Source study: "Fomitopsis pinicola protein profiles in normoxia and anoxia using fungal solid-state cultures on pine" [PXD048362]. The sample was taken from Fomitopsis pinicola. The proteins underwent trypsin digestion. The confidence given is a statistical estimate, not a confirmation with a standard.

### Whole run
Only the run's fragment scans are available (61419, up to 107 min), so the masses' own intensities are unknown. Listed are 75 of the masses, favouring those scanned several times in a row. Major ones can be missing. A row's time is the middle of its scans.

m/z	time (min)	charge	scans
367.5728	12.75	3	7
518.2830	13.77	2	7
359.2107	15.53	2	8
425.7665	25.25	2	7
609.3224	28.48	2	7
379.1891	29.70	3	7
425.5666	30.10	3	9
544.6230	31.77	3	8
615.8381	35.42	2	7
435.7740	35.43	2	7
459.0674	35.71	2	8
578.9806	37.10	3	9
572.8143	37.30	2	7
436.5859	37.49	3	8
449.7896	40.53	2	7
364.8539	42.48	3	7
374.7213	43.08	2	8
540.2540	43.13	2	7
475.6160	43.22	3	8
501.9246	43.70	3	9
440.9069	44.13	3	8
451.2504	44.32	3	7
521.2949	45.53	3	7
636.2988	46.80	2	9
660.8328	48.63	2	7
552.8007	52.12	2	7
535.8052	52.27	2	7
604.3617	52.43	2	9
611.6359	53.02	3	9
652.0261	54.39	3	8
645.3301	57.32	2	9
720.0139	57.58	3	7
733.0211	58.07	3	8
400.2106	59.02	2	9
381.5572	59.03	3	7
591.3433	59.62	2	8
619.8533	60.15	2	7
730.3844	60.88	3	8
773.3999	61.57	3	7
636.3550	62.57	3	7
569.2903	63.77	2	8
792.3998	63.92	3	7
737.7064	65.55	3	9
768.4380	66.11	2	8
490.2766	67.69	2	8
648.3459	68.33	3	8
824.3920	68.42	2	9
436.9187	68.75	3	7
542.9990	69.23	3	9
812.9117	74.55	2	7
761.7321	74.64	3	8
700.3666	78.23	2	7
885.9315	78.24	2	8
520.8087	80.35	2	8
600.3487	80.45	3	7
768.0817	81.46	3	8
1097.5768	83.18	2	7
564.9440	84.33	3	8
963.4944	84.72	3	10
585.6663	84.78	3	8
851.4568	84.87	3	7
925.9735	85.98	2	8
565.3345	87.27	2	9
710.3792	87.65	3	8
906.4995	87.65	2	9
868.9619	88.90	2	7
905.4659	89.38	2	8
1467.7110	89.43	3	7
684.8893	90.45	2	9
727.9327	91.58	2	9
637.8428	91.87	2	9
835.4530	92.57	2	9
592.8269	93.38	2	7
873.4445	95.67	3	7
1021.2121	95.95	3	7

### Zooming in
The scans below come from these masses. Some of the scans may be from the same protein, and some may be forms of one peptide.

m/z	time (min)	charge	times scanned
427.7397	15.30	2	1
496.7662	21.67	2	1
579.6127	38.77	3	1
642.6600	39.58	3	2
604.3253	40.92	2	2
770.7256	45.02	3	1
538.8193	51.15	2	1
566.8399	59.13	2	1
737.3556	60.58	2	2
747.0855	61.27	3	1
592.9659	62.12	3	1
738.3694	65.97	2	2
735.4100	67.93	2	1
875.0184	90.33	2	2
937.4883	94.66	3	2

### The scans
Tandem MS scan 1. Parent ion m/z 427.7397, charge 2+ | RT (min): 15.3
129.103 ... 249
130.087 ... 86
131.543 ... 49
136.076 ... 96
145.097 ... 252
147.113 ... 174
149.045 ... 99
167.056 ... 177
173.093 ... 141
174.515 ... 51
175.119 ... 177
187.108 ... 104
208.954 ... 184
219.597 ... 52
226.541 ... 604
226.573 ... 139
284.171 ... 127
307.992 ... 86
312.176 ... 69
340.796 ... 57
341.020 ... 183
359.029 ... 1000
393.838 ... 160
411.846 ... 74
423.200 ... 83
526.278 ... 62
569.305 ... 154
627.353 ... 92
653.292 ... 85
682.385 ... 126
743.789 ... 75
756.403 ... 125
Putative peptide: TAIGDIHK
Confidence: confident, 98%
Alternative assignments: n/a
Source protein: Calcium-transporting ATPase (FOMPIDRAFT_102065, S8F232, Fomitopsis schrenkii)
Peak identities:
- y1-18, 129.10
- y1-17, 130.09
- a2, 145.10
- y1, 147.11
- b2, 173.09
- y2, 284.17
- int GDIH, 423.20
- y5, 569.31
- y6, 682.39

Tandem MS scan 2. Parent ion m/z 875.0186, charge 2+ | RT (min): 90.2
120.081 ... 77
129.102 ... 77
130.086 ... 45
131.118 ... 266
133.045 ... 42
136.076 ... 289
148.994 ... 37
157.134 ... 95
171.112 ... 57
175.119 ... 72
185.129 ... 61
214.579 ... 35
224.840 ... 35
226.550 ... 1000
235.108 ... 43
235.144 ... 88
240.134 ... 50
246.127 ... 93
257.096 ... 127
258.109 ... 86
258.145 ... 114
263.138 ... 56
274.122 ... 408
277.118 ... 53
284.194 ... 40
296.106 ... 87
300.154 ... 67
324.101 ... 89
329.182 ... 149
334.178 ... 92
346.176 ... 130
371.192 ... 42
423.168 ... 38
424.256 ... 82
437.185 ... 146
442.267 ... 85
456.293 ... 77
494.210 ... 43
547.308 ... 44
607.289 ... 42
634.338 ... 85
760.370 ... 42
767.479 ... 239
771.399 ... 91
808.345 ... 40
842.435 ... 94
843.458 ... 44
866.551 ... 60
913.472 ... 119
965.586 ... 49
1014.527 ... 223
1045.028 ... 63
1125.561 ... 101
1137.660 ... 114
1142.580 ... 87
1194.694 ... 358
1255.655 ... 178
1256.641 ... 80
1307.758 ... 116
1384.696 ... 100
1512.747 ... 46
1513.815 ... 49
Putative peptide: SVAALIGGDVVPLTPALR
Confidence: confident, 99%
Alternative assignments: n/a
Source protein: Calcium-transporting ATPase (FOMPIDRAFT_102065, S8F232, Fomitopsis schrenkii)
Peak identities:
- y1, 175.12
- b3-18, 240.13
- b3, 258.15
- b4, 329.18
- int GDVV, 371.19
- b5-18, 424.26
- b5, 442.27
- y4, 456.29
- y7, 767.48
- y8, 866.55
- y11, 1137.66
- y12, 1194.69
- y13, 1307.76
Probable co-eluting peptide: LC[Carbamidomethyl]YVALDFEQELQTAAHSSALEK (3+), giving b2 274.12, b3 437.19, y5 547.31, b5 607.29, y6 634.34, y7 771.40, y8 842.44, y9 913.47, y10 1014.53, y11 1142.58

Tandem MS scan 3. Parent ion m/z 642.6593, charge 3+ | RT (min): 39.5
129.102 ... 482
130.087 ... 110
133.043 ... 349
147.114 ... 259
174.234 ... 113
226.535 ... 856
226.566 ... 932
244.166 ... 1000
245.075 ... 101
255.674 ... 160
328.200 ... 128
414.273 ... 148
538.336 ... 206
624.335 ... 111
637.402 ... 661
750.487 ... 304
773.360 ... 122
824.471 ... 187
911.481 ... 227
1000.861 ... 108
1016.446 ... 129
Putative peptide: KAQPIVIC[Carbamidomethyl]NEDDEGIPK
Confidence: confident, 99%
Alternative assignments: n/a
Source protein: glutamine--fructose-6-phosphate transaminase (isomerizing) (FOMPIDRAFT_1025697, S8F1D6, Fomitopsis schrenkii)
Peak identities:
- y1-18, 129.10
- y1-17, 130.09
- Imm-C(cam), 133.04
- y1, 147.11
- y2, 244.17
- int ED, 245.08
- b3, 328.20
- y4, 414.27
- b5, 538.34
- b6, 637.40
- b7, 750.49
- y7, 773.36
- y9, 1016.45

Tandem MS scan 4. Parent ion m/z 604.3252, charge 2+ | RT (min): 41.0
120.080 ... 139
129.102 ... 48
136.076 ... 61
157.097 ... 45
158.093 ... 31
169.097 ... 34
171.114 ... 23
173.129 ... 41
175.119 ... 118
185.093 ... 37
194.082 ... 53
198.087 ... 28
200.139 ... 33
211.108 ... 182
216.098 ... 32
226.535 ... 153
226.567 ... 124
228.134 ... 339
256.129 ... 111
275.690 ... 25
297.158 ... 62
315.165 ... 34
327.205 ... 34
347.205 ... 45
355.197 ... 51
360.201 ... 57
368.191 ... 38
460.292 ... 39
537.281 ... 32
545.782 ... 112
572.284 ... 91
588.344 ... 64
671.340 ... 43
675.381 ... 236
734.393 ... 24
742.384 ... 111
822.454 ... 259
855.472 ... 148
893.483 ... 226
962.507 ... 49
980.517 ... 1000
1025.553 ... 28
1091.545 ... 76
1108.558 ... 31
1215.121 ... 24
Putative peptide: VQSAFSQITAR
Confidence: confident, 99%
Alternative assignments: n/a
Source protein: glutamine--fructose-6-phosphate transaminase (isomerizing) (FOMPIDRAFT_1025697, S8F1D6, Fomitopsis schrenkii)
Peak identities:
- Imm-F, 120.08
- y1-17, 158.09
- y1, 175.12
- int QS-18, 198.09
- a2, 200.14
- b2-17, 211.11
- int QS, 216.10
- b2, 228.13
- b3-18, 297.16
- b3, 315.17
- y3, 347.21
- b4-18, 368.19
- y4, 460.29
- y10-18^2+, 545.78
- y5, 588.34
- y6, 675.38
- y7, 822.45
- y8, 893.48
- b9, 962.51
- y9, 980.52
- y10-17, 1091.55
- y10, 1108.56

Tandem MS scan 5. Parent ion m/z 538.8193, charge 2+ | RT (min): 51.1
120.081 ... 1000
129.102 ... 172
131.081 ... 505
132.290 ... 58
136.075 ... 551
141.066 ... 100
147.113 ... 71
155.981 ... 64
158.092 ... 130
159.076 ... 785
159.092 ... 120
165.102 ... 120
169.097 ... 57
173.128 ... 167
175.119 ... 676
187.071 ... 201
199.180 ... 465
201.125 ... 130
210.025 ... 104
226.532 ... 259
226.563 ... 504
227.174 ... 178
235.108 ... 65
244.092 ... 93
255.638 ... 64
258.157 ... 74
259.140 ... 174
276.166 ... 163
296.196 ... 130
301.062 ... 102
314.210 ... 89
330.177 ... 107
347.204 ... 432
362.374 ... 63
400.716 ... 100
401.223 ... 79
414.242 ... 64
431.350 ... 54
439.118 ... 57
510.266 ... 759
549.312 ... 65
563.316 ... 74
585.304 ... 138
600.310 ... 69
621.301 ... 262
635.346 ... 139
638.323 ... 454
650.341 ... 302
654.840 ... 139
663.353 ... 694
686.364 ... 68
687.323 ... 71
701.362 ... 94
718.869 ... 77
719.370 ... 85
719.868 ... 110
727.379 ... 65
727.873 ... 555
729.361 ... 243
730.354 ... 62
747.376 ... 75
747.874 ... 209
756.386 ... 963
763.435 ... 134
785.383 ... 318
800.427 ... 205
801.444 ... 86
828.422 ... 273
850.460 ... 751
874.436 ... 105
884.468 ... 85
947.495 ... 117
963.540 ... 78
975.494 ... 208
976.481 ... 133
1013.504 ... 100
Putative peptide: LLSISSTSLR
Confidence: confident, 99%
Alternative assignments: n/a
Source protein: Calcium-transporting ATPase (FOMPIDRAFT_102065, S8F232, Fomitopsis schrenkii)
Peak identities:
- y1-17, 158.09
- y1, 175.12
- a2, 199.18
- b2, 227.17
- b3-18, 296.20
- b3, 314.21
- y5, 563.32
- y6, 650.34
- y7, 763.44
- y8, 850.46
- y9, 963.54
Probable co-eluting peptide: TGEGVREVFQYATR (3+), giving b2 159.08, y2 276.17, y3 347.20, y4 510.27, b6 600.31, y5 638.32, b8 828.42, y8 1013.50

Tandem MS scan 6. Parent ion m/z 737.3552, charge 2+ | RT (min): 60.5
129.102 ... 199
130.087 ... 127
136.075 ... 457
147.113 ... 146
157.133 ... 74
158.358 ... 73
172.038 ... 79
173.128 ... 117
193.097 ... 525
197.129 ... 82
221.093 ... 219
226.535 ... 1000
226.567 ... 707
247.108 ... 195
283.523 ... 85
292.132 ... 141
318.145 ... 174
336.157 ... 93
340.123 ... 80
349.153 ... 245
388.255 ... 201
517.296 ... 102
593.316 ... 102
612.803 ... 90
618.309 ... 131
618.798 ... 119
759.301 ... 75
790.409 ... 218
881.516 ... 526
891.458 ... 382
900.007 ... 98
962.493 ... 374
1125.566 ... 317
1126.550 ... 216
Putative peptide: GYQYATC[Carbamidomethyl]LEGALK
Confidence: confident, 99%
Alternative assignments: n/a
Source protein: glutamine--fructose-6-phosphate transaminase (isomerizing) (FOMPIDRAFT_1025697, S8F1D6, Fomitopsis schrenkii)
Peak identities:
- y1-18, 129.10
- y1-17, 130.09
- Imm-Y, 136.08
- y1, 147.11
- a2, 193.10
- b2, 221.09
- int YAT-18, 318.15
- int YAT, 336.16
- b3, 349.15
- y4, 388.26
- y5, 517.30
- y11-18^2+, 618.31
- y11-17^2+, 618.80
- y7, 790.41
- y8, 891.46
- y9, 962.49
- y10, 1125.57

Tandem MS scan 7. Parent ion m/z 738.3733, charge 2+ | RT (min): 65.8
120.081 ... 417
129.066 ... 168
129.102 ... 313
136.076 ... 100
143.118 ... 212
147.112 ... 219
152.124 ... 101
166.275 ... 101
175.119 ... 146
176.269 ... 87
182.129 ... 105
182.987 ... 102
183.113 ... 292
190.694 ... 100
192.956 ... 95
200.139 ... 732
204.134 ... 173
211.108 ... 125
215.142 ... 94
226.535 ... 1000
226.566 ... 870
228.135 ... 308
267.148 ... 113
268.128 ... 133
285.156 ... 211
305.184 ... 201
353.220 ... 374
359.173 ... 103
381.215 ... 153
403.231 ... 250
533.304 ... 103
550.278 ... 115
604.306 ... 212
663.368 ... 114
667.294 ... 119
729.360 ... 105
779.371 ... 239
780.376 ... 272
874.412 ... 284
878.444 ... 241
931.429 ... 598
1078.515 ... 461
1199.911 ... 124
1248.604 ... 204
Putative peptide: QVGIFGPDEDLTGK
Confidence: confident, 99%
Alternative assignments: n/a
Source protein: Calcium-transporting ATPase (FOMPIDRAFT_102065, S8F232, Fomitopsis schrenkii)
Peak identities:
- Imm-F, 120.08
- y1-18, 129.10
- y1, 147.11
- a2, 200.14
- y2, 204.13
- b2-17, 211.11
- b2, 228.14
- b3-18, 267.15
- b3-17, 268.13
- b3, 285.16
- y3, 305.18
- b4-17, 381.22
- y5, 533.30
- precursor-18^2+, 729.36
- y8, 874.41
- y9, 931.43
- y10, 1078.52
- y12, 1248.60

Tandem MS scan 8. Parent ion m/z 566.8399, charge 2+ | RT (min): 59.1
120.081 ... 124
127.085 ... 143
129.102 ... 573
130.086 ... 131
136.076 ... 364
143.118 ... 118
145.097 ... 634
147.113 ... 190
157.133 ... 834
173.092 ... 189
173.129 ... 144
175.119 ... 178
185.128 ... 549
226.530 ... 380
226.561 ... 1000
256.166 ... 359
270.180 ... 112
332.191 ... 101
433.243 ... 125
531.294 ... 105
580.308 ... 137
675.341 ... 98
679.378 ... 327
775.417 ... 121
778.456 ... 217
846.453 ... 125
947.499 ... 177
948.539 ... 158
Putative peptide: ALAVVVFTGQK
Confidence: confident, 99%
Alternative assignments: n/a
Source protein: Calcium-transporting ATPase (FOMPIDRAFT_102065, S8F232, Fomitopsis schrenkii)
Peak identities:
- Imm-F, 120.08
- y1-18, 129.10
- y1-17, 130.09
- y1, 147.11
- a2, 157.13
- b2, 185.13
- b3, 256.17
- int AVV, 270.18
- y3, 332.19
- y4, 433.24
- y5, 580.31
- y6, 679.38

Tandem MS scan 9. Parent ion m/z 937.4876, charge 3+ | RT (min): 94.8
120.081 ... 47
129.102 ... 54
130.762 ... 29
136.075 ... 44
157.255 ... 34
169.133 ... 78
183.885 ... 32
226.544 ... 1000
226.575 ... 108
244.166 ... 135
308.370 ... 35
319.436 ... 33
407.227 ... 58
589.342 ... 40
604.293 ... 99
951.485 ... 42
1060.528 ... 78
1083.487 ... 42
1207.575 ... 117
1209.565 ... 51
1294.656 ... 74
Putative peptide: HGPLALIDENM[Oxidation]PVIIVMTQDSLYPK
Confidence: probable, 90%
Alternative assignments: n/a
Source protein: glutamine--fructose-6-phosphate transaminase (isomerizing) (FOMPIDRAFT_1025697, S8F1D6, Fomitopsis schrenkii)
Peak identities:
- y1-18, 129.10
- Imm-Y, 136.08
- y2, 244.17
- y3, 407.23
- b6, 589.34
- b11^2+, 604.29
- y8, 951.49
- b10, 1060.53
- b11, 1207.58
- y11, 1294.66

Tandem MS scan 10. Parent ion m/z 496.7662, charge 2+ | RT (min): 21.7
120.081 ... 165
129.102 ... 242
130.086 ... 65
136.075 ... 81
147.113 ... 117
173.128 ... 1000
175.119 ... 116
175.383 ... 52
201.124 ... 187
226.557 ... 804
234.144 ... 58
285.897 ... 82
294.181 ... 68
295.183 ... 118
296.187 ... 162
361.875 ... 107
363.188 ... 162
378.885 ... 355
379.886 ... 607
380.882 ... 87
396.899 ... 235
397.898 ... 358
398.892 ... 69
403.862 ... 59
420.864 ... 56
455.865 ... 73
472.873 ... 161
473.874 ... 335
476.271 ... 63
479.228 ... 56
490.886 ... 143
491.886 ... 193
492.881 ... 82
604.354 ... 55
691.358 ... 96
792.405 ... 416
Putative peptide: SITSQISEK
Confidence: probable, 90%
Alternative assignments: n/a
Source protein: Calcium-transporting ATPase (FOMPIDRAFT_102065, S8F232, Fomitopsis schrenkii)
Peak identities:
- y1-18, 129.10
- y1-17, 130.09
- y1, 147.11
- a2, 173.13
- b2, 201.12
- y3, 363.19
- y4, 476.27
- y6, 691.36
- y7, 792.41

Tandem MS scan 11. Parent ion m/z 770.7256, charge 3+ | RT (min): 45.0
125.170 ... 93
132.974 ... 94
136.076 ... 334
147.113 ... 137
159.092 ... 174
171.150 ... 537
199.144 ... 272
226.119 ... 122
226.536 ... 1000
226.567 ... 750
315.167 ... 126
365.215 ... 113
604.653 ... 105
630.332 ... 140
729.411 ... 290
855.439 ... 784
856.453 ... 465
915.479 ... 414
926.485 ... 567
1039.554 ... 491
Putative peptide: VVYNADKGTYANVGEPTEAALK
Confidence: possible, 60%
Alternative assignments: n/a
Source protein: Calcium-transporting ATPase (FOMPIDRAFT_102065, S8F232, Fomitopsis schrenkii), if the peptide is right
Peak identities:
- Imm-Y, 136.08
- y1, 147.11
- a2, 171.15
- b2, 199.14
- int ADK, 315.17
- y7, 729.41
- y9, 915.48

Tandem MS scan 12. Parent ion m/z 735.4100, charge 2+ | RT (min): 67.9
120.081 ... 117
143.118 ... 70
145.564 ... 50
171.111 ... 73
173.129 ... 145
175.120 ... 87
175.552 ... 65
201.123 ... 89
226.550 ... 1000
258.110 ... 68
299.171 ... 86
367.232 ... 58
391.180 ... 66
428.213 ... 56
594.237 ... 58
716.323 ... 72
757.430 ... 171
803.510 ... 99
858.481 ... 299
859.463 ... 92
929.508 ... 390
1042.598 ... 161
Putative peptide: GLQELATGVLANQR
Confidence: confident, 99%
Alternative assignments: n/a
Source protein: glutamine--fructose-6-phosphate transaminase (isomerizing) (FOMPIDRAFT_1025697, S8F1D6, Fomitopsis schrenkii)
Peak identities:
- a2, 143.12
- b2, 171.11
- y1, 175.12
- int QE, 258.11
- b3, 299.17
- b4, 428.21
- y7, 757.43
- y8, 858.48
- y9, 929.51
- y10, 1042.60

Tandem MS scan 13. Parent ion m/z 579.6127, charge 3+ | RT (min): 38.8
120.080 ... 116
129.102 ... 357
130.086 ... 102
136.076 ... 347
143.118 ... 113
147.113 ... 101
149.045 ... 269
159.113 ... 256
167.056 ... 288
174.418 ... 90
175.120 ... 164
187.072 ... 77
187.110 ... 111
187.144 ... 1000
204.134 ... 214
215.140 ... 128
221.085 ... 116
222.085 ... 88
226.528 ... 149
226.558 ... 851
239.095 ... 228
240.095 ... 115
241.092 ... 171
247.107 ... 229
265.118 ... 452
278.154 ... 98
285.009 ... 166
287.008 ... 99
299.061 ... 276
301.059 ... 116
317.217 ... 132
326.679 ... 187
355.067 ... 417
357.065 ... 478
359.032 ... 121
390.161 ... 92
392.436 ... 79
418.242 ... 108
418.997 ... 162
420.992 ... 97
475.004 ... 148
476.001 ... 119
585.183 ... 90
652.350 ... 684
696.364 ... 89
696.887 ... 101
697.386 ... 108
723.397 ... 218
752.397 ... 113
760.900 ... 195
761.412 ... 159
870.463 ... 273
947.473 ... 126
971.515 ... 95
Putative peptide: EYSVEGTTFAPHGSVR
Confidence: probable, 90%
Alternative assignments: n/a
Source protein: Calcium-transporting ATPase (FOMPIDRAFT_102065, S8F232, Fomitopsis schrenkii)
Peak identities:
- Imm-F, 120.08
- Imm-Y, 136.08
- y1, 175.12
- a2, 265.12
- y5^2+, 278.15
- y6^2+, 326.68
- y4, 418.24
- y6, 652.35
- y7, 723.40
- y8, 870.46
- y9, 971.52

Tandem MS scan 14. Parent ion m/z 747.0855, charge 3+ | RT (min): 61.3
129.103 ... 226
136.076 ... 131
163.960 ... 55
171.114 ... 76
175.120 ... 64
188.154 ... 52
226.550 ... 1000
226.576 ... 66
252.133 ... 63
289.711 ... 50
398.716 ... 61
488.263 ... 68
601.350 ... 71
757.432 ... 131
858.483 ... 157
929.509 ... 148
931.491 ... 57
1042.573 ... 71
Relative to scan 12, this peptide measures about 769.43 Da heavier. Shared peaks include scan 12's y1, y7, y8 and y9.
Putative peptide: KVLEGDKGLQELATGVLANQR
Confidence: probable, 90%
Alternative assignments: n/a
Source protein: glutamine--fructose-6-phosphate transaminase (isomerizing) (FOMPIDRAFT_1025697, S8F1D6, Fomitopsis schrenkii)
Peak identities:
- y1, 175.12
- y4, 488.26
- y5, 601.35
- y7, 757.43
- y8, 858.48
- y9, 929.51

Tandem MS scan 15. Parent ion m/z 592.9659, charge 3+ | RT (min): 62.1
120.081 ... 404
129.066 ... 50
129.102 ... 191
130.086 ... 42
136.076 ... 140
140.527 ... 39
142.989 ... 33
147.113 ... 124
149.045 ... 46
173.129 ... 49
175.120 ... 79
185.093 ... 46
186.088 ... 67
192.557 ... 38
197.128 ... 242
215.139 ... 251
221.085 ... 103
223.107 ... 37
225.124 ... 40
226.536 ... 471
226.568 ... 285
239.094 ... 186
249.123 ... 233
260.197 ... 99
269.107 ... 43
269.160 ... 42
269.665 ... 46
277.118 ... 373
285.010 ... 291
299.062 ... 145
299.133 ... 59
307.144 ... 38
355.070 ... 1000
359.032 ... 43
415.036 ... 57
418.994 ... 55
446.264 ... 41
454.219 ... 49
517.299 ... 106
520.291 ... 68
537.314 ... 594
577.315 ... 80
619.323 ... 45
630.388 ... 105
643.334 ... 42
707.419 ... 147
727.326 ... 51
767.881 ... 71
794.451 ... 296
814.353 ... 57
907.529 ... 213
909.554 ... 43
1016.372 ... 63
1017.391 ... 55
Putative peptide: EISYMHSEGILAGELK
Confidence: probable, 90%
Alternative assignments: n/a
Source protein: glutamine--fructose-6-phosphate transaminase (isomerizing) (FOMPIDRAFT_1025697, S8F1D6, Fomitopsis schrenkii)
Peak identities:
- y1-18, 129.10
- y1-17, 130.09
- Imm-Y, 136.08
- y1, 147.11
- a2, 215.14
- b2-18, 225.12
- y2, 260.20
- y4, 446.26
- y5, 517.30
- y11^2+, 577.32
- y6, 630.39
- y14^2+, 767.88

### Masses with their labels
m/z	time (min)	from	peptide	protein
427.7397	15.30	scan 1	TAIGDIHK	Calcium-transporting ATPase (S8F232)
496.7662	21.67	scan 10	SITSQISEK	Calcium-transporting ATPase (S8F232)
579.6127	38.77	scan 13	EYSVEGTTFAPHGSVR	Calcium-transporting ATPase (S8F232)
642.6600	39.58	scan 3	KAQPIVIC[Carbamidomethyl]NEDDEGIPK	glutamine--fructose-6-phosphate transaminase (isomerizing) (S8F1D6)
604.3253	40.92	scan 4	VQSAFSQITAR	glutamine--fructose-6-phosphate transaminase (isomerizing) (S8F1D6)
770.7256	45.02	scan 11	VVYNADKGTYANVGEPTEAALK (uncertain)	Calcium-transporting ATPase (S8F232), if the peptide is right
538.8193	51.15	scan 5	LLSISSTSLR	Calcium-transporting ATPase (S8F232)
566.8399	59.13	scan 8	ALAVVVFTGQK	Calcium-transporting ATPase (S8F232)
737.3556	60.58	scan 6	GYQYATC[Carbamidomethyl]LEGALK	glutamine--fructose-6-phosphate transaminase (isomerizing) (S8F1D6)
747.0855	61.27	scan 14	KVLEGDKGLQELATGVLANQR	glutamine--fructose-6-phosphate transaminase (isomerizing) (S8F1D6)
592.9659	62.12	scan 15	EISYMHSEGILAGELK	glutamine--fructose-6-phosphate transaminase (isomerizing) (S8F1D6)
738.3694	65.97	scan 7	QVGIFGPDEDLTGK	Calcium-transporting ATPase (S8F232)
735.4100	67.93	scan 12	GLQELATGVLANQR	glutamine--fructose-6-phosphate transaminase (isomerizing) (S8F1D6)
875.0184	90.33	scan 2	SVAALIGGDVVPLTPALR	Calcium-transporting ATPase (S8F232)
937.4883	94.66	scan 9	HGPLALIDENM[Oxidation]PVIIVMTQDSLYPK	glutamine--fructose-6-phosphate transaminase (isomerizing) (S8F1D6)

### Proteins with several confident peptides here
- Scans 1, 2, 5, 7, 8, 10 and 13: 7 peptides of Calcium-transporting ATPase (FOMPIDRAFT_102065, S8F232, Fomitopsis schrenkii). These scans cover residues 165-174, 219-246, 377-392, 521-538 and 630-643 of its 993 residues. Scan 11 may belong here too.
- Scans 3, 4, 6, 9, 12, 14 and 15: 7 peptides of glutamine--fructose-6-phosphate transaminase (isomerizing) (FOMPIDRAFT_1025697, S8F1D6, Fomitopsis schrenkii). These scans cover residues 535-555, 563-575 and 578-646 of its 697 residues.